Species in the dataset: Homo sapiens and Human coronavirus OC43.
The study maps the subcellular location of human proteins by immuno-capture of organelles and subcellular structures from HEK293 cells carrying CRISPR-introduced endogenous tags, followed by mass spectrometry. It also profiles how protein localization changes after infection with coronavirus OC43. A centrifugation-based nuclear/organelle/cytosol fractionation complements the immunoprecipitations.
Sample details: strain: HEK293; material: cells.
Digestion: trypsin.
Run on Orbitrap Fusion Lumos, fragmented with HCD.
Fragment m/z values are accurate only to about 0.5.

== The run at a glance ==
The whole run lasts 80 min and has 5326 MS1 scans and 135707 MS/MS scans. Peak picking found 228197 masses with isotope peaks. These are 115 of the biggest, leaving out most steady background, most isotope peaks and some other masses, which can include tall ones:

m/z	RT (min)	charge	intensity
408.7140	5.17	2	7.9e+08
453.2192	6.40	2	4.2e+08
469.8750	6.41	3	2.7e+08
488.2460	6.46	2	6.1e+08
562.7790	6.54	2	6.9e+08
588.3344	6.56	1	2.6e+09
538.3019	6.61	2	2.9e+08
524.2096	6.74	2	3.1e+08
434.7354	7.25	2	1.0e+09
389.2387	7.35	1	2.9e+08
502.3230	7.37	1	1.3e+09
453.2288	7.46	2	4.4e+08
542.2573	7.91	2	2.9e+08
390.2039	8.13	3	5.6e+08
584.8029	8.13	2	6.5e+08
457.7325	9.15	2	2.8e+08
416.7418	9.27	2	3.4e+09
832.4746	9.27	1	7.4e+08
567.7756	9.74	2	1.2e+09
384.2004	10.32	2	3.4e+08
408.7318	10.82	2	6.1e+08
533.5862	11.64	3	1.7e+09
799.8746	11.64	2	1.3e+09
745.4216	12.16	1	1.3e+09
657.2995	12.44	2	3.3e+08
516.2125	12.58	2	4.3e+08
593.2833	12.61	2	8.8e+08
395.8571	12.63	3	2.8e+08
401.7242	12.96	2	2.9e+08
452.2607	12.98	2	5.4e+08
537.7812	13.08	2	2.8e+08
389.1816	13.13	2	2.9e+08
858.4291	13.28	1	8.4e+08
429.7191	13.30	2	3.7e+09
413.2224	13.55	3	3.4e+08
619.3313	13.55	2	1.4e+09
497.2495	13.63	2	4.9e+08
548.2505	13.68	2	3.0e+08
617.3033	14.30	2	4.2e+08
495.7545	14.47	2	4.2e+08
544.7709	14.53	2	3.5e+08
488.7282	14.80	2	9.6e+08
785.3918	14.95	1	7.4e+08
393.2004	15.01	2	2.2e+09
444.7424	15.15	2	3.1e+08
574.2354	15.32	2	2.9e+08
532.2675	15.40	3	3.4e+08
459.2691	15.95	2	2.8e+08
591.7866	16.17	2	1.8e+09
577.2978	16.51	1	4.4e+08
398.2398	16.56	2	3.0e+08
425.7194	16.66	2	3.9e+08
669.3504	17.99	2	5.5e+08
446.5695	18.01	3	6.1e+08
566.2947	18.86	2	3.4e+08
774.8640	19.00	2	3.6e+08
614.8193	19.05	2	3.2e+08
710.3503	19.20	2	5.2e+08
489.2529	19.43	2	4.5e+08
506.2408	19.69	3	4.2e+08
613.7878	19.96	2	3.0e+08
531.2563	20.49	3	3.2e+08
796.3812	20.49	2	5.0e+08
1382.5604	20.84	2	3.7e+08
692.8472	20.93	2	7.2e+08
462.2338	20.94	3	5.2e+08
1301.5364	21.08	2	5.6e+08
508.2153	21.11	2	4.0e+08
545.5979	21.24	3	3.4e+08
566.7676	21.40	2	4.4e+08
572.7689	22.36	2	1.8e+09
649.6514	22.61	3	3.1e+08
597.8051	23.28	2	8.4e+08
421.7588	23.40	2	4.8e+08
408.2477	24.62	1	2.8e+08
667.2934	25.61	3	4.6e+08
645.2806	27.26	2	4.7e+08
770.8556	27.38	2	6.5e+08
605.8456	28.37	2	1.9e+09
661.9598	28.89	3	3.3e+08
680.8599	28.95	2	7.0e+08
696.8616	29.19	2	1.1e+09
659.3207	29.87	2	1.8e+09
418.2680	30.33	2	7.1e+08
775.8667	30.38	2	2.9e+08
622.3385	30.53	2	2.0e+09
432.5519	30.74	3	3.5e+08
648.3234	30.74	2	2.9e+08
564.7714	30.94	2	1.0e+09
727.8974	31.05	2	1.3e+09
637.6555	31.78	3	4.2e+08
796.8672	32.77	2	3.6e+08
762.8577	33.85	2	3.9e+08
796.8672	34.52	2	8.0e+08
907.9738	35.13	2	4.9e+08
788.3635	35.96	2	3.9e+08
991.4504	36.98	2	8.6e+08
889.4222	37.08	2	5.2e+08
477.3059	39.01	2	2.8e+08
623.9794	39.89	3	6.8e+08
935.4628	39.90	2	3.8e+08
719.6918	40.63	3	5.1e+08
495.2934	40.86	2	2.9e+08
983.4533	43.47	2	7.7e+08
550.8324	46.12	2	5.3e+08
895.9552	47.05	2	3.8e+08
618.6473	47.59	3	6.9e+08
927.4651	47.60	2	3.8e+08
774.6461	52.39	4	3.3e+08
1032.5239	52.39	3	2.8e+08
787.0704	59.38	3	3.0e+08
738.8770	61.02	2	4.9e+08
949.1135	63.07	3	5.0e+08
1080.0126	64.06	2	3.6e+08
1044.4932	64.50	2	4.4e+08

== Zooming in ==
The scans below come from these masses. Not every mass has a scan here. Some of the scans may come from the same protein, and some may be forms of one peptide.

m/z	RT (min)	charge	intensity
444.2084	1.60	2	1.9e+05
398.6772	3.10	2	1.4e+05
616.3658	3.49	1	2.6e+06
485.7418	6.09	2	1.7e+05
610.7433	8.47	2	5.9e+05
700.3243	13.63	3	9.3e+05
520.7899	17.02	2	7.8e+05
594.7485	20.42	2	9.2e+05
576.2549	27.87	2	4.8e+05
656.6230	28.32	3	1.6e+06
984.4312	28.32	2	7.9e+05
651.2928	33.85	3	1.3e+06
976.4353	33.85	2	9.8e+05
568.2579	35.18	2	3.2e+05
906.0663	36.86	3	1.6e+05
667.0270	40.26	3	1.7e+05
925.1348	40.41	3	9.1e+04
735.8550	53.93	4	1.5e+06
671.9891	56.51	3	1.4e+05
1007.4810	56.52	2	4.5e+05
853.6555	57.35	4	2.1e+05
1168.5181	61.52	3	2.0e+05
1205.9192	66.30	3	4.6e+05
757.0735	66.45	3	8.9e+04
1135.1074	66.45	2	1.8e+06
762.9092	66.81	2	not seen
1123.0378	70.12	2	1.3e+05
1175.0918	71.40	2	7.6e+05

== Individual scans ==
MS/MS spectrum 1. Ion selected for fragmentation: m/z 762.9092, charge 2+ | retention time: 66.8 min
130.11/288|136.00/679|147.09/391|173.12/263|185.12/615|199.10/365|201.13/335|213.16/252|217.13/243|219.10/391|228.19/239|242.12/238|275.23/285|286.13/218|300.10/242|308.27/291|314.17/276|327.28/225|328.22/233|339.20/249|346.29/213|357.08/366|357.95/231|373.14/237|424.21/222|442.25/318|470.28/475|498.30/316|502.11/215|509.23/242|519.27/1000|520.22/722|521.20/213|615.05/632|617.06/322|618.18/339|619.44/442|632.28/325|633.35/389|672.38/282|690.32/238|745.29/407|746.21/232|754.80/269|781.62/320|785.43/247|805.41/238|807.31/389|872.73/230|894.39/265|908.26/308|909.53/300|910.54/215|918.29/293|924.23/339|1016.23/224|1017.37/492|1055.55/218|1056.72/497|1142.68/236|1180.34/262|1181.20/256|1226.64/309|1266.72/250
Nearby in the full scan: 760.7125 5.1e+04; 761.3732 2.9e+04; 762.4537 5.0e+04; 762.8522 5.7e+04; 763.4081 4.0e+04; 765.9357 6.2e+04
Best candidate: DPSGLFYILPFQK [very strong, 99%]
Protein: Actin-related protein 6 (ACTR6, Q9GZN1)
Ion assignments:
130.11 → y1-NH3
136.00 → immonium Y
147.09 → y1
185.12 → a2
213.16 → b2
275.23 → y2
300.10 → b3
339.20 → b4-H2O
357.08 → b4
373.14 → y6^2+
470.28 → b5
502.11 → y4-NH3
519.27 → y4
632.28 → y5
745.29 → y6
746.21 → y6 13C
1055.55 → y8

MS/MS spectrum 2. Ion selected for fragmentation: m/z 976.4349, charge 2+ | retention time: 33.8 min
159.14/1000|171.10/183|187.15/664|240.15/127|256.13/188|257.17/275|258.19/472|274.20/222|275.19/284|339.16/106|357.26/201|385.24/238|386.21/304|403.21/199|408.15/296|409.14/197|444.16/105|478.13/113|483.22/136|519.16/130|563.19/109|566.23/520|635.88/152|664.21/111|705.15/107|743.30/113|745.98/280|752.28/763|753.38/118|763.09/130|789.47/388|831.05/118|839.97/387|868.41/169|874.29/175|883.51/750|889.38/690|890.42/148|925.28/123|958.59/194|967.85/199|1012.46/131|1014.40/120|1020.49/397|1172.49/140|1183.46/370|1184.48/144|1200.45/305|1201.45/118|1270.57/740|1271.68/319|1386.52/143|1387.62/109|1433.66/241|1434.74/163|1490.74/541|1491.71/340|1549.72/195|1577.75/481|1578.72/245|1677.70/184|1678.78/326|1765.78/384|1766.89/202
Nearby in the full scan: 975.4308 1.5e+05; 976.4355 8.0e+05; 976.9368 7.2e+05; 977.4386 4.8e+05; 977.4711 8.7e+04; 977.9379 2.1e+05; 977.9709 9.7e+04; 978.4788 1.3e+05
Best candidate: SVSTSGYSYMHWYQQK [very strong, 99%]
Ion assignments:
187.15 → b2
256.13 → b3-H2O
257.17 → y2-H2O
258.19 → y2-NH3
274.20 → b3
275.19 → y2
357.26 → b4-H2O
385.24 → y3-H2O
386.21 → y3-NH3
403.21 → y3
444.16 → b5-H2O
519.16 → b6
566.23 → y4
635.88 → y9^2+
664.21 → b7-H2O
745.98 → y11^2+
752.28 → y5
753.38 → y5 13C
789.47 → y12^2+
839.97 → y13^2+
883.51 → y14^2+
889.38 → y6
890.42 → y6 13C
1020.49 → y7
1172.49 → a11
1183.46 → y8
1184.48 → y8 13C
1200.45 → b11
1201.45 → b11 13C
1270.57 → y9
1271.68 → y9 13C
1386.52 → b12
1387.62 → b12 13C
1433.66 → y10
1434.74 → y10 13C
1490.74 → y11
1491.71 → y11 13C
1549.72 → b13
1577.75 → y12
1578.72 → y12 13C
1677.70 → b14
1678.78 → y13
1765.78 → y14
1766.89 → y14 13C

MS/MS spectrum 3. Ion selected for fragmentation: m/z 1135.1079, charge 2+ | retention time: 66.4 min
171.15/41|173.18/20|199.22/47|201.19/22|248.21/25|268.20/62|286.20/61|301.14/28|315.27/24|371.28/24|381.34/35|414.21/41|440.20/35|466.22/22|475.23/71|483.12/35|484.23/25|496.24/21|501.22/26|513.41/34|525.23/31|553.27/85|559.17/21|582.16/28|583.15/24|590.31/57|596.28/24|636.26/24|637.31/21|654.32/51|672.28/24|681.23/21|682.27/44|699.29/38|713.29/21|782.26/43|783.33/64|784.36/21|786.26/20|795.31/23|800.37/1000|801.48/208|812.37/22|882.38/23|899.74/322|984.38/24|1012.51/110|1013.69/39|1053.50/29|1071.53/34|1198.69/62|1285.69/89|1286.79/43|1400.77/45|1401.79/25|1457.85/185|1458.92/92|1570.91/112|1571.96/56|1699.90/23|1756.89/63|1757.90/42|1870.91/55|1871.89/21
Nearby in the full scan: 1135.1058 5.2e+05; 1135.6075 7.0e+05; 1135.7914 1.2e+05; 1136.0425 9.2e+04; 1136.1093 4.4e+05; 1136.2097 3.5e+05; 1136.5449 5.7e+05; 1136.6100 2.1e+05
Best candidate: VVSLNGELGDSWIVPLDNLTK [very strong, 99%]
Protein: Podocalyxin (PODXL, O00592)
Ion assignments:
171.15 → a2
199.22 → b2
248.21 → y2
268.20 → b3-H2O
286.20 → b3
371.28 → a4
381.34 → b4-H2O
475.23 → y4
496.24 → b5-NH3
513.41 → b5
553.27 → b6-NH3
590.31 → y5
681.23 → b7-H2O
682.27 → b7-NH3
699.29 → b7
783.33 → y7-NH3
795.31 → b8-NH3
800.37 → y7
801.48 → y7 13C
812.37 → b8
899.74 → y8
984.38 → b10
1012.51 → y9
1013.69 → y9 13C
1053.50 → b11-H2O
1071.53 → b11
1198.69 → y10
1285.69 → y11
1286.79 → y11 13C
1400.77 → y12
1401.79 → y12 13C
1457.85 → y13
1458.92 → y13 13C
1570.91 → y14
1571.96 → y14 13C
1699.90 → y15
1756.89 → y16
1757.90 → y16 13C
1870.91 → y17
1871.89 → y17 13C

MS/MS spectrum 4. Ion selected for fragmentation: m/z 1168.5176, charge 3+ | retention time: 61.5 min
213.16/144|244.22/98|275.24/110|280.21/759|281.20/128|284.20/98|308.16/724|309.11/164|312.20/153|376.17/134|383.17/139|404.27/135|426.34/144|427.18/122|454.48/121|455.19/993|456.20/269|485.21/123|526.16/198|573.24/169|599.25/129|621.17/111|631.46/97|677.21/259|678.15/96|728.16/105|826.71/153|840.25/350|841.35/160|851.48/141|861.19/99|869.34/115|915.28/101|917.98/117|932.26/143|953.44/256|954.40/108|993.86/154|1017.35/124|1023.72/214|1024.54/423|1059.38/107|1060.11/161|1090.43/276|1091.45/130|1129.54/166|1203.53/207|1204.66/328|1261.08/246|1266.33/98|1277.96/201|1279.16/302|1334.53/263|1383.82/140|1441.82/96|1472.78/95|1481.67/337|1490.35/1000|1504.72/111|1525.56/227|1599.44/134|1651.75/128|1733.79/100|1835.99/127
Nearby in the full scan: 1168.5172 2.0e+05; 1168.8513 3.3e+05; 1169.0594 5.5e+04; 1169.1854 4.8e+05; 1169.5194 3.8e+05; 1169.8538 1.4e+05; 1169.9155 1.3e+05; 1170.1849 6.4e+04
Best candidate: C(cam)FFAPDVFNC(cam)QAPDTGNMEVLHLYGSEEQK [very strong, 99%]
Protein: Acyl-CoA dehydrogenase family member 11 (ACAD11, Q709F0)
Ion assignments:
275.24 → y2
280.21 → a2
308.16 → b2
312.20 → b5^2+
404.27 → y3
455.19 → b3
456.20 → b3 13C
526.16 → b4
677.21 → y6
678.15 → y6 13C
840.25 → y7
841.35 → y7 13C
917.98 → y16^2+
953.44 → y8
954.40 → y8 13C
1017.35 → y27^3+
1023.72 → y18^2+
1059.38 → y19^2+
1090.43 → y9
1091.45 → y9 13C
1203.53 → y10
1334.53 → y23^2+
1383.82 → y24^2+
1525.56 → y27^2+
1733.79 → y15

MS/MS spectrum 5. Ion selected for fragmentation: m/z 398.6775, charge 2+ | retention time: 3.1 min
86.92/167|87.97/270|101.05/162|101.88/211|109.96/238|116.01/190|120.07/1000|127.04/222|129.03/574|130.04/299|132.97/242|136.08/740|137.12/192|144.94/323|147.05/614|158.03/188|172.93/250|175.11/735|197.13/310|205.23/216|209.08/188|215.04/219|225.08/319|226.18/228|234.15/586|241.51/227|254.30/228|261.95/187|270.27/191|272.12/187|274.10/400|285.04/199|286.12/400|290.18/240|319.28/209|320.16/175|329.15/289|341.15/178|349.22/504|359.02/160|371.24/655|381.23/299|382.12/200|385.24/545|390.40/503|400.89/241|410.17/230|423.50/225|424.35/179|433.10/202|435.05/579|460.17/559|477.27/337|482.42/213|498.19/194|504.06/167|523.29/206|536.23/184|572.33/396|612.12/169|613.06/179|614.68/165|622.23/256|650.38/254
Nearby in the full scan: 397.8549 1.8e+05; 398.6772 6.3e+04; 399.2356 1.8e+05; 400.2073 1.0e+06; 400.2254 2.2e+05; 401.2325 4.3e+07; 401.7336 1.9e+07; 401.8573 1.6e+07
Best candidate: DGFQDSK [very strong, 99%]
Protein: Serine/threonine-protein kinase SIK3 (SIK3, Q9Y2K2)
Ion assignments:
120.07 → immonium F
129.03 → y1-H2O
147.05 → y1
234.15 → y2
320.16 → b3
341.15 → y6^2+
349.22 → y3
477.27 → y4

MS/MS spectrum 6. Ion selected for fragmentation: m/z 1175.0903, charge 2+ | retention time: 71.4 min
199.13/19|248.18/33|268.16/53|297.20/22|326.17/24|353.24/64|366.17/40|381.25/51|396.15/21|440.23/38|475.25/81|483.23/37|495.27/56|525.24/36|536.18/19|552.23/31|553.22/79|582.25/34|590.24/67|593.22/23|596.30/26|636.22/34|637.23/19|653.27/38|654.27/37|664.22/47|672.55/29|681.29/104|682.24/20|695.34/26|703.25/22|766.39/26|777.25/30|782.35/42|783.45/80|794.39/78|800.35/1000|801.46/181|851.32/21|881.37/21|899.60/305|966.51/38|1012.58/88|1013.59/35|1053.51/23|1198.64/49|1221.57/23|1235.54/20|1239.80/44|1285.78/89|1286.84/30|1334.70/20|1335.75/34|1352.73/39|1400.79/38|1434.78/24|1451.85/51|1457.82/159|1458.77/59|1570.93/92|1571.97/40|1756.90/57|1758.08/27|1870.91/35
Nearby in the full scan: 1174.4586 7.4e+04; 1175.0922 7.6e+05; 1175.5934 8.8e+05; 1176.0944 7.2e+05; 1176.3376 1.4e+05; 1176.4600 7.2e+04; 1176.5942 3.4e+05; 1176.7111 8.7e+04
Relative to scan 3, the neutral mass is about 79.96 Da heavier. The peaks in common include scan 3's y9, y10, y11, y12, y13, y14, y16 and y17. Moved by the same mass: scan 3's b3 to 366.17, b5 to 593.22.
Best candidate: VVS(ph)LNGELGDSWIVPLDNLTK [very strong, 98%]
Protein: Podocalyxin (PODXL, O00592)
Ion assignments:
199.13 → b2
248.18 → y2
268.16 → b3-H3PO4
366.17 → b3
381.25 → b4-H3PO4
475.25 → y4
495.27 → b5-H3PO4
552.23 → b6-H3PO4
590.24 → y5
593.22 → b5
681.29 → b7-H3PO4
682.24 → b7-H3PO4 13C
703.25 → y6
782.35 → y7-H2O
783.45 → y7-NH3
794.39 → b8-H3PO4
800.35 → y7
801.46 → y7 13C
851.32 → b9-H3PO4
881.37 → y8-H2O
899.60 → y8
966.51 → b10-H3PO4
1012.58 → y9
1013.59 → y9 13C
1053.51 → b11-H3PO4
1198.64 → y10
1239.80 → b12-H3PO4
1285.78 → y11
1286.84 → y11 13C
1352.73 → b13-H3PO4
1400.79 → y12
1451.85 → b14-H3PO4
1457.82 → y13
1458.77 → y13 13C
1570.93 → y14
1571.97 → y14 13C
1756.90 → y16
1758.08 → y16 13C
1870.91 → y17

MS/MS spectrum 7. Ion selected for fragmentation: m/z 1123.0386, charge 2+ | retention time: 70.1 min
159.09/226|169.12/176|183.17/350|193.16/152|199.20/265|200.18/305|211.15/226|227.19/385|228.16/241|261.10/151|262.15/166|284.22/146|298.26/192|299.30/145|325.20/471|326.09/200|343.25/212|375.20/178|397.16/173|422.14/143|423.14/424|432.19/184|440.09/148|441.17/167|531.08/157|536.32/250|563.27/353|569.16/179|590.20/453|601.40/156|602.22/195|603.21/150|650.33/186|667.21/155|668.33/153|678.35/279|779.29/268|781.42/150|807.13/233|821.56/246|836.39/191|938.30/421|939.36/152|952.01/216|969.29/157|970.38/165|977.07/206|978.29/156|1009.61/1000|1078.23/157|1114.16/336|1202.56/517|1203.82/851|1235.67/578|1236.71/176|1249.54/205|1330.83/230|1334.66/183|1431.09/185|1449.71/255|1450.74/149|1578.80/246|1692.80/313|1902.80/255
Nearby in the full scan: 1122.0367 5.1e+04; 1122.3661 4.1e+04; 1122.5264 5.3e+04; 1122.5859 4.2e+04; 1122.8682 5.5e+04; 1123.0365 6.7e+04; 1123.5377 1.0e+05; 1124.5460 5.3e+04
Best candidate: QVDPLNEDVLLAMEDMGLDK [very strong, 99%]
Protein: Serine/threonine-protein kinase SIK3 (SIK3, Q9Y2K2)
Ion assignments:
200.18 → a2
211.15 → b2-NH3
228.16 → b2
262.15 → y2
325.20 → b3-H2O
343.25 → b3
375.20 → y3
422.14 → b4-H2O
423.14 → b4-NH3
432.19 → y4
440.09 → b4
536.32 → b5-NH3
563.27 → y5
650.33 → b6-NH3
667.21 → b6
678.35 → y6
779.29 → b7-NH3
938.30 → y8
939.36 → y8 13C
952.01 → y17^2+
1009.61 → y18^2+ or y9
1114.16 → p-H2O^2+
1235.67 → y11
1236.71 → b11
1334.66 → y12
1449.71 → y13
1450.74 → y13 13C
1578.80 → y14
1692.80 → y15
1902.80 → y17

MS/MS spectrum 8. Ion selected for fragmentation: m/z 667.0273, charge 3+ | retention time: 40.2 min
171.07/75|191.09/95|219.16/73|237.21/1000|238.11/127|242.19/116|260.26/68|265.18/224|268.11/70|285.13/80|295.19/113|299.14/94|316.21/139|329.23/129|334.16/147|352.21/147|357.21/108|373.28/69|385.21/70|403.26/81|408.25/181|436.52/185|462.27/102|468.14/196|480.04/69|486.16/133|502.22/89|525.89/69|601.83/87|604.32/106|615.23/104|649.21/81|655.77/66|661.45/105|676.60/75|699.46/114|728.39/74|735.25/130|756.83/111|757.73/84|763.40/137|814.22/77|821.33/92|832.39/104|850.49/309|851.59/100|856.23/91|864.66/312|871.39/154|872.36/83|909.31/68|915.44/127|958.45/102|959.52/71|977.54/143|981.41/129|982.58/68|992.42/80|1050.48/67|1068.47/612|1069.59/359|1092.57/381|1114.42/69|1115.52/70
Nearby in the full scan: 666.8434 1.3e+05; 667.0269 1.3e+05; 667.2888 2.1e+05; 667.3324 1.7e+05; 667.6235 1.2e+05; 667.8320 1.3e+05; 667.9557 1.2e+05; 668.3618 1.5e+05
Best candidate: WADTQDAQRLVNVTLIR [strong, 90%]
Protein: Cytokine receptor common subunit beta (CSF2RB, P32927)
Ion assignments:
373.28 → b3
502.22 → y4
699.46 → y12^2+
763.40 → y13^2+
814.22 → y14^2+
871.39 → y15^2+

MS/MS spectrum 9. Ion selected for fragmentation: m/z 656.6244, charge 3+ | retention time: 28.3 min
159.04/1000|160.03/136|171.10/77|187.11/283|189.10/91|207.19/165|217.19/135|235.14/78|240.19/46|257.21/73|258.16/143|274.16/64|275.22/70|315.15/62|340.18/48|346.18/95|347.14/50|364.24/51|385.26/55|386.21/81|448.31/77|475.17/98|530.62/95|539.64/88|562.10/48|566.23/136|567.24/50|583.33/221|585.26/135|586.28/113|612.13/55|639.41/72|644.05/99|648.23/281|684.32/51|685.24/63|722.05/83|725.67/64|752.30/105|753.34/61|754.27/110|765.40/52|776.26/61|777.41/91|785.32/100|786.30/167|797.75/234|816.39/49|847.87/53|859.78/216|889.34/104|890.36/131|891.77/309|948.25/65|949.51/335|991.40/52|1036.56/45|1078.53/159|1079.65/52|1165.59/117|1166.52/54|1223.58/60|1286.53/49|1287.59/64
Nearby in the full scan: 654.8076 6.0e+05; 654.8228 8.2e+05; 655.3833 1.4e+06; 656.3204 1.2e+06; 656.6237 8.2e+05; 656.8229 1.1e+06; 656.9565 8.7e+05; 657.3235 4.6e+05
Compared with scan 2, this peptide measures about 16.00 Da heavier. The peaks in common include that scan's b2, b3, y2, y4, y5 and y6. Shifted by that mass, divided by the ion's charge: that scan's y7 to 1036.56, y9 to 1286.53, y9^2+ to 644.05, y11^2+ to 754.27, y12^2+ to 797.75.
Best candidate: SVSTSGYSYM(ox)HWYQQK [very strong, 99%]
Ion assignments:
159.04 → immonium W
187.11 → b2
258.16 → y2-NH3
274.16 → b3
275.22 → y2
386.21 → y3-NH3
566.23 → y4
567.24 → y4 13C
644.05 → y9^2+
752.30 → y5
753.34 → y5 13C
754.27 → y11^2+
797.75 → y12^2+
889.34 → y6
891.77 → y14^2+
1036.56 → y7
1286.53 → y9

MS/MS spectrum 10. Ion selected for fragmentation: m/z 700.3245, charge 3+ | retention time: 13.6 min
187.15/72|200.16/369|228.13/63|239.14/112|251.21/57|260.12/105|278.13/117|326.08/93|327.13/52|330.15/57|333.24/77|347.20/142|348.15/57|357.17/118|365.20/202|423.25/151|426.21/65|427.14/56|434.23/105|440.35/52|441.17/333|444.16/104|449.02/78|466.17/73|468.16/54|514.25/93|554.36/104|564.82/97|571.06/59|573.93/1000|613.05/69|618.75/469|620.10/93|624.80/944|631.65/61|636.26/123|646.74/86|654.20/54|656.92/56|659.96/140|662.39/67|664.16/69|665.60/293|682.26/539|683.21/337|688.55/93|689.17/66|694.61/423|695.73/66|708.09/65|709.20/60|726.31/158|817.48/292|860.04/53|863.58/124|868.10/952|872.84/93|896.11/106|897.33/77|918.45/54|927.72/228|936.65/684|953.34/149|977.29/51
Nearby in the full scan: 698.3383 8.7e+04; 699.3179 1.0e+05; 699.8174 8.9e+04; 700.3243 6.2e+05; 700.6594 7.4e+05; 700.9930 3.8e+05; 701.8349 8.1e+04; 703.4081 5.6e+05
Best candidate: NIHTNEEDQRIEGETGEK [very strong, 99%]
Protein: Glutamate-rich protein 5 (ERICH5, Q6P6B1)
Ion assignments:
200.16 → a2
228.13 → b2
333.24 → y3
347.20 → b3-H2O
365.20 → b3
434.23 → y4
466.17 → b4
564.82 → y10-H2O^2+
573.93 → y10^2+
620.10 → y6
624.80 → y16^3+
631.65 → y11^2+
694.61 → p-H2O^3+
817.48 → y14^2+
868.10 → y15^2+
936.65 → y16^2+
953.34 → b8

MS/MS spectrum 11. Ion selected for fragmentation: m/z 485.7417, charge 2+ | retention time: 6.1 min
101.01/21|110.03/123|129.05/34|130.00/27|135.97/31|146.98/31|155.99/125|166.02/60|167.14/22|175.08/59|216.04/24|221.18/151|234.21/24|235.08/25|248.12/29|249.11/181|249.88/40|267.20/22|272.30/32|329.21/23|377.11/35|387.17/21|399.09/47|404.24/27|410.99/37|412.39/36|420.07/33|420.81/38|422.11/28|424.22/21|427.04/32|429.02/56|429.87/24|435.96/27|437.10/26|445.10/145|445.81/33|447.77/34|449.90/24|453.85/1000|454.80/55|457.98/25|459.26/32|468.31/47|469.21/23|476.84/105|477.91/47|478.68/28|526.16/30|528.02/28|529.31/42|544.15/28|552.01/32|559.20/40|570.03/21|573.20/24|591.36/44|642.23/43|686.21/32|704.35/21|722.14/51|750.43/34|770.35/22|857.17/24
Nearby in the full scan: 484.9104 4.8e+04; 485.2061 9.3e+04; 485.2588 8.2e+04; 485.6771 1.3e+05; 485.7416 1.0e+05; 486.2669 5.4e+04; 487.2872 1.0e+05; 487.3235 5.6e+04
Best candidate: TM(ox)PVNGAHK [strong, 90%]
Protein: Serine hydroxymethyltransferase, cytosolic (SHMT1, P34896)
Ion assignments:
110.03 → immonium H
129.05 → y1-H2O
146.98 → y1
221.18 → a2
249.11 → b2
445.10 → b4
476.84 → p-H2O^2+
526.16 → y5
559.20 → b5

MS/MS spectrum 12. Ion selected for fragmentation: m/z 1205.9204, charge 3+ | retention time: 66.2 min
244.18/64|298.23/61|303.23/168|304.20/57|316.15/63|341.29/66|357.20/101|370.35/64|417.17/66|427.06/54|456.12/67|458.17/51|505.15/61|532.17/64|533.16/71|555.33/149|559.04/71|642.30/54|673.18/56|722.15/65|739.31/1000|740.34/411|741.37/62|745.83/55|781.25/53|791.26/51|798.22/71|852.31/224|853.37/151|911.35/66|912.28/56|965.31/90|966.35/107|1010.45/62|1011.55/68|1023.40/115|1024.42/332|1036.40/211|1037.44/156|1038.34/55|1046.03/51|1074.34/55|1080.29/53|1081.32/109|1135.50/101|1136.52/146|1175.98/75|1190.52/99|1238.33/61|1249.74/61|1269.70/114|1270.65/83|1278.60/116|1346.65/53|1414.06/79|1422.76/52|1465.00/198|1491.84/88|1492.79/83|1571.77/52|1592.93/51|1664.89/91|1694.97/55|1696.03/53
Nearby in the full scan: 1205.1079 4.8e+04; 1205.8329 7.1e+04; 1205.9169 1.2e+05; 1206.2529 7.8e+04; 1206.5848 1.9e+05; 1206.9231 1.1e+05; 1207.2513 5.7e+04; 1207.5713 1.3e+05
Best candidate: DSITC(cam)LTC(cam)QGTGYIPTEQVNELVALIPHSDQR [very strong, 99%]
Protein: Transmembrane protein 106C (TMEM106C, Q9BVX2)
Ion assignments:
303.23 → y2
316.15 → b3
370.35 → y6^2+
417.17 → b4
505.15 → y4
642.30 → y5
739.31 → y6
740.34 → y6 13C
791.26 → b7
852.31 → y7
853.37 → y7 13C
965.31 → y8
966.35 → y17-H2O^2+ or y17-NH3^2+
1023.40 → y18^2+
1036.40 → y9
1037.44 → y9 13C
1080.29 → y19^2+
1135.50 → y10
1136.52 → b10
1190.52 → y21^2+
1491.84 → y13
1492.79 → y13 13C

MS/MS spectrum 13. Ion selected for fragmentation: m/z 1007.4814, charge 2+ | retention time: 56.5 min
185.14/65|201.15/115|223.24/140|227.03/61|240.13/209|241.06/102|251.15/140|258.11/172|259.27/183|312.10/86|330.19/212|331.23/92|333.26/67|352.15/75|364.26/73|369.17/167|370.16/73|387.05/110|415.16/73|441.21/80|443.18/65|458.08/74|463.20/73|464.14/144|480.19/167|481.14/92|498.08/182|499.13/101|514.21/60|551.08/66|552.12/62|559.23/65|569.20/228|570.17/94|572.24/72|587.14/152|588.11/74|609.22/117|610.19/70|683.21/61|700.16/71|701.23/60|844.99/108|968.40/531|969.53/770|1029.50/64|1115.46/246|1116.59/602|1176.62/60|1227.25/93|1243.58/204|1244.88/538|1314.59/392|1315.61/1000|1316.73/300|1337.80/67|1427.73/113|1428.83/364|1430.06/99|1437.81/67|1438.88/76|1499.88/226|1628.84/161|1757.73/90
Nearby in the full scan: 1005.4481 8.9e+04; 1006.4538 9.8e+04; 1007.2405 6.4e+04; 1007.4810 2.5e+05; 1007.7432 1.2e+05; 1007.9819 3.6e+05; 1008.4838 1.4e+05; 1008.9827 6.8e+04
Best candidate: EQEEAIAQFPYVEFTGR [very strong, 99%]
Protein: Transmembrane protein 106C (TMEM106C, Q9BVX2)
Ion assignments:
240.13 → b2-H2O
258.11 → b2
333.26 → y3
369.17 → b3-H2O
387.05 → b3
463.20 → y4-NH3
480.19 → y4
498.08 → b4-H2O
559.23 → a5
569.20 → b5-H2O
587.14 → b5
588.11 → b5 13C
609.22 → y5
683.21 → b6-NH3
700.16 → b6
968.40 → y8
1029.50 → b9-NH3
1115.46 → y9
1243.58 → y10
1314.59 → y11
1427.73 → y12

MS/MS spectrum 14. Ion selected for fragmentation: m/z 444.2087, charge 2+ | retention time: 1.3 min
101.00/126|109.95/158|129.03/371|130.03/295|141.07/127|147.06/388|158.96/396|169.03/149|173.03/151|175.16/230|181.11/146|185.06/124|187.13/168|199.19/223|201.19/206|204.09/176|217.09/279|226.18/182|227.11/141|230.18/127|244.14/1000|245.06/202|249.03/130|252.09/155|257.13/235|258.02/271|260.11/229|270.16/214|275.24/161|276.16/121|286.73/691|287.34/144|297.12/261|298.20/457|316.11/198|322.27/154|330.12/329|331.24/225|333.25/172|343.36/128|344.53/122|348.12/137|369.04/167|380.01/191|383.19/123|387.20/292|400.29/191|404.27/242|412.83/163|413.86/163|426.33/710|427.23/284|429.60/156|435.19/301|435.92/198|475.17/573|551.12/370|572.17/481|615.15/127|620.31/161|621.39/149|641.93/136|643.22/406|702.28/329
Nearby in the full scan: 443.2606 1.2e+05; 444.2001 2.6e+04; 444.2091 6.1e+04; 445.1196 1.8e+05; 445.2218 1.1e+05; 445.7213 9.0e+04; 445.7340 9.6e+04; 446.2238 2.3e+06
Best candidate: EDAPAAEGK [very strong, 99%]
Protein: Glutamate-rich protein 5 (ERICH5, Q6P6B1)
Ion assignments:
129.03 → y1-H2O
147.06 → y1
204.09 → y2
217.09 → a2
286.73 → y6^2+
316.11 → b3
322.27 → y7^2+
333.25 → y3
404.27 → y4
435.19 → p-H2O^2+
475.17 → y5
572.17 → y6
643.22 → y7

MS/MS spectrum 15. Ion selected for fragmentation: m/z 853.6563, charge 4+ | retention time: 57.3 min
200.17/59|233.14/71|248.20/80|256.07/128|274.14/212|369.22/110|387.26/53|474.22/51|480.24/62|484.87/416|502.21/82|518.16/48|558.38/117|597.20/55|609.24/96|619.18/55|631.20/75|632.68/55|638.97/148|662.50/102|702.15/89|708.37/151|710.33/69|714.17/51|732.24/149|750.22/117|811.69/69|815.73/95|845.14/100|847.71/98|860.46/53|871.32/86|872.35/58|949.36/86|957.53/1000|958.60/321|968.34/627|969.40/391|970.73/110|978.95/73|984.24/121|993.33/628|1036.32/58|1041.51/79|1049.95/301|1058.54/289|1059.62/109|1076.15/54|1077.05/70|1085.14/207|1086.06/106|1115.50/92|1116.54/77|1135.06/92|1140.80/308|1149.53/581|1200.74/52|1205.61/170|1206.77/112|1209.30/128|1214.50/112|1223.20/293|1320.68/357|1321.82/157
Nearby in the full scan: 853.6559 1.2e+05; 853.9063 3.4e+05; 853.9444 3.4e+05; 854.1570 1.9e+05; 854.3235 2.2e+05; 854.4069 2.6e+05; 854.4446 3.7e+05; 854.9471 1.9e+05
Compared with scan 13, the neutral mass is about 1397.65 Da heavier. Shared peaks include that scan's y4, y5, y8 and y9.
Best candidate: QEDDRDGLLAEREQEEAIAQFPYVEFTGR [strong, 90%]
Protein: Transmembrane protein 106C (TMEM106C, Q9BVX2)
Ion assignments:
480.24 → y4
484.87 → y8^2+
558.38 → y9^2+
609.24 → y5
638.97 → b16^3+
662.50 → b17^3+
708.37 → y6
750.22 → y13^2+
815.73 → b21^3+
871.32 → y7
872.35 → y7 13C
957.53 → b16^2+
968.34 → y8
969.40 → y8 13C
993.33 → b17^2+
1049.95 → b18^2+
1076.15 → b19-H2O^2+
1085.14 → b19^2+
1115.50 → y9
1116.54 → y9 13C
1149.53 → b20^2+
1214.50 → a11 or b21-NH3^2+

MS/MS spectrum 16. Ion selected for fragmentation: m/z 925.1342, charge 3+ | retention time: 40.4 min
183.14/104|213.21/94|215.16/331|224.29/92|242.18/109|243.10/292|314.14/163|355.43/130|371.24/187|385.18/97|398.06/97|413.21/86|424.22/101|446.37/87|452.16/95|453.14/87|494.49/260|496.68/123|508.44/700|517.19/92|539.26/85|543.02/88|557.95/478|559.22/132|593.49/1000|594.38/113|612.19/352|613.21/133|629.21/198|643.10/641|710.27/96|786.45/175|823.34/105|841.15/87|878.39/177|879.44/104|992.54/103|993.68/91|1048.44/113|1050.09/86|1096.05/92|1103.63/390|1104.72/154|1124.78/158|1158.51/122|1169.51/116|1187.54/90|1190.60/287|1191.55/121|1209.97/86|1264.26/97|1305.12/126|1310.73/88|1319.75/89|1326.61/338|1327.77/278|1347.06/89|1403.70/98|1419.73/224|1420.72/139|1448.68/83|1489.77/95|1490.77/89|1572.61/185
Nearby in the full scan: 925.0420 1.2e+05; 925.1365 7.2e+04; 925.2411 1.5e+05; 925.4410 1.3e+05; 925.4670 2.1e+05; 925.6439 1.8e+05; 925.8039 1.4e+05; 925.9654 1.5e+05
Best candidate: no reliable match

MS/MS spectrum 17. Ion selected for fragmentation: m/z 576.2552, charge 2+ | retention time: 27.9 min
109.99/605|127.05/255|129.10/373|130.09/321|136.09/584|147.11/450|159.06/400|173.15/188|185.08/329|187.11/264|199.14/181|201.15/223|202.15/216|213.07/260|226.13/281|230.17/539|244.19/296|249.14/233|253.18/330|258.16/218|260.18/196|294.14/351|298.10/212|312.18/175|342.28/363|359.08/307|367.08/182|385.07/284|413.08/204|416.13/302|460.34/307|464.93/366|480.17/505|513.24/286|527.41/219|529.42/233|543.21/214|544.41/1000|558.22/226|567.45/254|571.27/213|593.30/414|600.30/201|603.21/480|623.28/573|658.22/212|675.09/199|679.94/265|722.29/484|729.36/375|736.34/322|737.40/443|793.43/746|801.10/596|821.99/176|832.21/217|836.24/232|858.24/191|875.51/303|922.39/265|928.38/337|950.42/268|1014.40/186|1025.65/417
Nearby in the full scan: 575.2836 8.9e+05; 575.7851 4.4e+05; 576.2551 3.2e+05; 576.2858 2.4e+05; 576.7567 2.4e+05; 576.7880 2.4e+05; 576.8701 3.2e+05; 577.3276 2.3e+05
Best candidate: DNEAEIWM(ox)K [very strong, 99%]
Protein: Protein O-mannosyl-transferase TMTC3 (TMTC3, Q6ZXV5)
Ion assignments:
129.10 → y1-H2O
147.11 → y1
159.06 → immonium W
213.07 → b2-NH3
230.17 → b2
294.14 → y2
359.08 → b3
413.08 → b4-NH3
480.17 → y3
567.45 → p-H2O^2+
593.30 → y4
722.29 → y5
793.43 → y6
858.24 → b7
922.39 → y7

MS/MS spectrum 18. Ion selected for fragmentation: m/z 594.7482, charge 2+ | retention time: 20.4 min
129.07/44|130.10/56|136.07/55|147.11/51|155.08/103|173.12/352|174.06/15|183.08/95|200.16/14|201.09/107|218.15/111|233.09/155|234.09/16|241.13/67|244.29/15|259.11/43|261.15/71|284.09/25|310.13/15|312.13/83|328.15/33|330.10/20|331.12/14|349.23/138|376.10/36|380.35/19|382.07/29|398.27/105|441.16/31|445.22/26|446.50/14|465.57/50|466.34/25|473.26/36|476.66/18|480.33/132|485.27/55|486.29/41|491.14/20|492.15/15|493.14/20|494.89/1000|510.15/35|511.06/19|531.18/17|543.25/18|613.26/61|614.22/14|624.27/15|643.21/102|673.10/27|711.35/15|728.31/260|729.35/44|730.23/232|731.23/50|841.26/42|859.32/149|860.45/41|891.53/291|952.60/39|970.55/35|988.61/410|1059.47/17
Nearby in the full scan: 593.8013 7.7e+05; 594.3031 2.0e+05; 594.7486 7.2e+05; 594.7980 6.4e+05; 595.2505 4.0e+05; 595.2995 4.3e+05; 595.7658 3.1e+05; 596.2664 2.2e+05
Best candidate: EAEESYMMAK [very strong, 99%]
Protein: Protein O-mannosyl-transferase TMTC3 (TMTC3, Q6ZXV5)
Ion assignments:
129.07 → y1-H2O
130.10 → y1-NH3
136.07 → immonium Y
147.11 → y1
173.12 → a2
183.08 → b2-H2O
201.09 → b2
218.15 → y2
312.13 → b3-H2O
330.10 → b3
349.23 → y3
441.16 → b4-H2O
480.33 → y4
494.89 → y8^2+
643.21 → y5
730.23 → y6
731.23 → y6 13C
841.26 → y7-H2O
859.32 → y7
860.45 → y7 13C
970.55 → y8-H2O
988.61 → y8

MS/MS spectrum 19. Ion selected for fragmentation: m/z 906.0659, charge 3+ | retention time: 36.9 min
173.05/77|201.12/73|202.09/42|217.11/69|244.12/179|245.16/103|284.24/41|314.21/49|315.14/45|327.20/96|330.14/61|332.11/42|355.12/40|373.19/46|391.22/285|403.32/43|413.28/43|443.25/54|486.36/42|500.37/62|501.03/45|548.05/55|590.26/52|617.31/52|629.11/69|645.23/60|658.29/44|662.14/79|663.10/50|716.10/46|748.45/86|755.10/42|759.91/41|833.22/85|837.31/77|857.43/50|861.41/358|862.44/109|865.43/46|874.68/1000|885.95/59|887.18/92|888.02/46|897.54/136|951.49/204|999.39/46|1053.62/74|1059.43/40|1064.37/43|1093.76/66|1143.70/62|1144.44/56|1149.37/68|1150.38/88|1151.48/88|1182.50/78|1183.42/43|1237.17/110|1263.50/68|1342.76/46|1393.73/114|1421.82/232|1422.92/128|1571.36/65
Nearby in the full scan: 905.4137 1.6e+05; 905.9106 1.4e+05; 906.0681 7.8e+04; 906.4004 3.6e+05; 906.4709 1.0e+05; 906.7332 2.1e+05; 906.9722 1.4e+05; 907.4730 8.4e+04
Best candidate: FPSVTSNEHFSTAEESESC(cam)FAQPK [very strong, 99%]
Protein: Glutamate-rich protein 5 (ERICH5, Q6P6B1)
Ion assignments:
217.11 → a2
244.12 → y2
314.21 → b3-H2O
332.11 → b3
355.12 → y3-NH3
413.28 → b4-H2O
443.25 → y4
500.37 → b9^2+
590.26 → y5
617.31 → b11^2+
837.31 → y7
999.39 → b9
1053.62 → y9
1143.70 → y20^2+
1182.50 → y10
1183.42 → y10 13C
1237.17 → b22^2+

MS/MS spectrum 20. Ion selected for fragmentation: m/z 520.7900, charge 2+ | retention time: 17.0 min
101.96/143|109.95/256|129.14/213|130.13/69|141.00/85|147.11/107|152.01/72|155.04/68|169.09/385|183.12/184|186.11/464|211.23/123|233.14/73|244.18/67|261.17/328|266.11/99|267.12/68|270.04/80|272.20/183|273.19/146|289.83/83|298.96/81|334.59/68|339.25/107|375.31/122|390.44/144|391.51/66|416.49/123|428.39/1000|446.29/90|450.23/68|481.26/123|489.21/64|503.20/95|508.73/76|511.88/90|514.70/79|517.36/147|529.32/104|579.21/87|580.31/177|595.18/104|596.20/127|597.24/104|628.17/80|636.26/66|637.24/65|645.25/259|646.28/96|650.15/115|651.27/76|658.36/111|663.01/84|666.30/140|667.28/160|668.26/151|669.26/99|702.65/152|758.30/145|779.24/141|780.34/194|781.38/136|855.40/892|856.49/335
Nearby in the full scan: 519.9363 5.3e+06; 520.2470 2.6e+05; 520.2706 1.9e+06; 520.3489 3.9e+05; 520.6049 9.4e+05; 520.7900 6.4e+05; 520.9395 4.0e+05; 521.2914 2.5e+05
Best candidate: GQPLQAAVEK [very strong, 99%]
Protein: Glutamate-rich protein 5 (ERICH5, Q6P6B1)
Ion assignments:
147.11 → y1
169.09 → b2-NH3
186.11 → b2
266.11 → b3-NH3
375.31 → y3
428.39 → y8^2+
446.29 → y4
511.88 → p-H2O^2+
517.36 → y5
595.18 → b6
645.25 → y6
646.28 → y6 13C
666.30 → b7
758.30 → y7
855.40 → y8
856.49 → y8 13C

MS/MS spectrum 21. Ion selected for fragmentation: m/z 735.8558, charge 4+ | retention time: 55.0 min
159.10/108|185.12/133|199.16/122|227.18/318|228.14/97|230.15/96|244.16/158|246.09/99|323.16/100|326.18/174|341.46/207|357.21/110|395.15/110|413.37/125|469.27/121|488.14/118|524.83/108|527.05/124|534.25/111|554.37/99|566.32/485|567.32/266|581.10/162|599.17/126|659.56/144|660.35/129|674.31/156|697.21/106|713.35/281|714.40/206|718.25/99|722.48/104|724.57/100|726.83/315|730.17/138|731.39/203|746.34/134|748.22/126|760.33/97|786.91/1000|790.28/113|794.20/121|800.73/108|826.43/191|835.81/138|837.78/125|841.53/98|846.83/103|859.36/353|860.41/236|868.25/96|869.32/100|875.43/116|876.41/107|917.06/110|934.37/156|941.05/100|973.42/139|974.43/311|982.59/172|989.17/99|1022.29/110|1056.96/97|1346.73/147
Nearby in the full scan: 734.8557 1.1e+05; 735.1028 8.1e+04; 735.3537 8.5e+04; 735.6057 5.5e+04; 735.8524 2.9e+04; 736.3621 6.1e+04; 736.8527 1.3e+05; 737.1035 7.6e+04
Best candidate: no peptide assigned

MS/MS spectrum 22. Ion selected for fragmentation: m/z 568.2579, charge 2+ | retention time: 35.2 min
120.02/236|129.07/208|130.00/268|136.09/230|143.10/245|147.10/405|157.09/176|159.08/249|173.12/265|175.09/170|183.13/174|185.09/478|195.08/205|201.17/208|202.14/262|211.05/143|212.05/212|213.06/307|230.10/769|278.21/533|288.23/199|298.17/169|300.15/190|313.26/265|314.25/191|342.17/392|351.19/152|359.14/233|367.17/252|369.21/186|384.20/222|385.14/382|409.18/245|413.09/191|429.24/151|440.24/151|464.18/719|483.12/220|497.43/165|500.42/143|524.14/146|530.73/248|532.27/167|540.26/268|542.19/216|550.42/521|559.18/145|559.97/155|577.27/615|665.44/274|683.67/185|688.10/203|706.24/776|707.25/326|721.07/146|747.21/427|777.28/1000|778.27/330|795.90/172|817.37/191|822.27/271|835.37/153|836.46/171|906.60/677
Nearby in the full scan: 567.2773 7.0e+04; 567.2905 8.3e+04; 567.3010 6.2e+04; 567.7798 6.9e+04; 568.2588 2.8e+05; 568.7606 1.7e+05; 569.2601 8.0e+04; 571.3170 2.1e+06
Relative to scan 17, this peptide measures about 15.99 Da lighter. The peaks in common include that scan's b2, b3 and y1. Moved by the same mass: that scan's y2 to 278.21, y3 to 464.18, y4 to 577.27, y5 to 706.24, y6 to 777.28.
Best candidate: DNEAEIWMK [very strong, 99%]
Protein: Protein O-mannosyl-transferase TMTC3 (TMTC3, Q6ZXV5)
Ion assignments:
129.07 → y1-H2O
147.10 → y1
159.08 → immonium W
202.14 → a2
212.05 → b2-H2O
213.06 → b2-NH3
230.10 → b2
278.21 → y2
342.17 → b3-NH3
359.14 → b3
413.09 → b4-NH3
464.18 → y3
542.19 → b5-NH3
577.27 → y4
706.24 → y5
707.25 → y5 13C
777.28 → y6
778.27 → y6 13C
906.60 → y7

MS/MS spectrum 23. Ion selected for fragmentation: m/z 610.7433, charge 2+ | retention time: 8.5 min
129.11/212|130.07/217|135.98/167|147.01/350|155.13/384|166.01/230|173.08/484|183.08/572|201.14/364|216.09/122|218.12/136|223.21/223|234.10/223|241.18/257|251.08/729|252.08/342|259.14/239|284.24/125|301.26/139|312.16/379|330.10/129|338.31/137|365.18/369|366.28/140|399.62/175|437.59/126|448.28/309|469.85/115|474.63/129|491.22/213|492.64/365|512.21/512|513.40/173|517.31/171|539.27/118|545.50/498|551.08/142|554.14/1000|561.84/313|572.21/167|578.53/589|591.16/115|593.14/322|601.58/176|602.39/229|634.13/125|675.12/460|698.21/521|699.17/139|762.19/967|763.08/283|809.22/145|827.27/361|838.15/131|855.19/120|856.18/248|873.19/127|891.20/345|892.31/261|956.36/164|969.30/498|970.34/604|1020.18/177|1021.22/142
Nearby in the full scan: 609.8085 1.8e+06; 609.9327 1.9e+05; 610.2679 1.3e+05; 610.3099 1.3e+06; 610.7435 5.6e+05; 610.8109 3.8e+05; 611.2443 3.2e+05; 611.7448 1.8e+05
Compared with scan 18, the neutral mass is about 31.99 Da heavier. Shared peaks include scan 18's b2, b3, y1 and y2. Shifted by that mass: scan 18's y4 to 512.21, y5 to 675.12, y6 to 762.19, y7 to 891.20, y8 to 1020.18.
Best candidate: EAEESYM(ox)M(ox)AK [very strong, 99%]
Protein: Protein O-mannosyl-transferase TMTC3 (TMTC3, Q6ZXV5)
Ion assignments:
129.11 → y1-H2O
130.07 → y1-NH3
135.98 → immonium Y
147.01 → y1
173.08 → a2
183.08 → b2-H2O
201.14 → b2
218.12 → y2
312.16 → b3-H2O
330.10 → b3
338.31 → y5^2+
365.18 → y3
512.21 → y4
513.40 → y4 13C
601.58 → p-H2O^2+
675.12 → y5
762.19 → y6
763.08 → y6 13C
838.15 → b7-H2O
856.18 → b7
873.19 → y7-H2O
891.20 → y7
1020.18 → y8
1021.22 → y8 13C

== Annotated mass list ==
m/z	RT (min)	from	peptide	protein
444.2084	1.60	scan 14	EDAPAAEGK	ERICH5
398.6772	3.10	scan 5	DGFQDSK	SIK3
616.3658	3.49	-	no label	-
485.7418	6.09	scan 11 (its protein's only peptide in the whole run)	TM(ox)PVNGAHK	SHMT1 (rests on one peptide)
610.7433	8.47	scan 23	EAEESYM(ox)M(ox)AK	TMTC3
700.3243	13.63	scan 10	NIHTNEEDQRIEGETGEK	ERICH5
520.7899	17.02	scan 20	GQPLQAAVEK	ERICH5
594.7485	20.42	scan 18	EAEESYMMAK	TMTC3
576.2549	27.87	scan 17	DNEAEIWM(ox)K	TMTC3
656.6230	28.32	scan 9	SVSTSGYSYM(ox)HWYQQK	-
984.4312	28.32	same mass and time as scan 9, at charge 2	SVSTSGYSYM(ox)HWYQQK	-
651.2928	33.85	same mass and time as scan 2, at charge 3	SVSTSGYSYMHWYQQK	-
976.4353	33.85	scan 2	SVSTSGYSYMHWYQQK	-
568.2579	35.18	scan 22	DNEAEIWMK	TMTC3
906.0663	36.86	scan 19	FPSVTSNEHFSTAEESESC(cam)FAQPK	ERICH5
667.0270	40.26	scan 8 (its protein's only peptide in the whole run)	WADTQDAQRLVNVTLIR	CSF2RB (rests on one peptide)
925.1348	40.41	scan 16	no label	-
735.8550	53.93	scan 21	no label	-
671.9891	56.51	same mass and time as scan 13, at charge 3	EQEEAIAQFPYVEFTGR	TMEM106C
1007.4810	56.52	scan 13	EQEEAIAQFPYVEFTGR	TMEM106C
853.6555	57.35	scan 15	QEDDRDGLLAEREQEEAIAQFPYVEFTGR	TMEM106C
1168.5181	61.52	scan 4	C(cam)FFAPDVFNC(cam)QAPDTGNMEVLHLYGSEEQK	ACAD11
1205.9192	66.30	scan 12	DSITC(cam)LTC(cam)QGTGYIPTEQVNELVALIPHSDQR	TMEM106C
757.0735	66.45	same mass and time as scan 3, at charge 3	VVSLNGELGDSWIVPLDNLTK	PODXL
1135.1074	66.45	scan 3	VVSLNGELGDSWIVPLDNLTK	PODXL
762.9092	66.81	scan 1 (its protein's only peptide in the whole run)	DPSGLFYILPFQK	ACTR6 (rests on one peptide)
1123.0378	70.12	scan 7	QVDPLNEDVLLAMEDMGLDK	SIK3
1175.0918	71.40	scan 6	VVS(ph)LNGELGDSWIVPLDNLTK	PODXL

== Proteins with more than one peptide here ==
- Scans 5 and 7: 2 peptides of Serine/threonine-protein kinase SIK3 (SIK3, Q9Y2K2). These scans cover residues 341-360 and 1106-1112 of its 1321 residues.
- Scans 10, 14, 19 and 20: 4 peptides of Glutamate-rich protein 5 (ERICH5, Q6P6B1). These scans cover residues 17-40, 122-130, 158-167 and 326-343 of its 374 residues.
- Scans 12, 13 and 15: 3 peptides of Transmembrane protein 106C (TMEM106C, Q9BVX2). These scans cover residues 18-78 of its 250 residues.
- Scans 17, 18, 22 and 23: 2 peptides of Protein O-mannosyl-transferase TMTC3 (TMTC3, Q6ZXV5). These scans cover residues 498-507 and 685-693 of its 915 residues.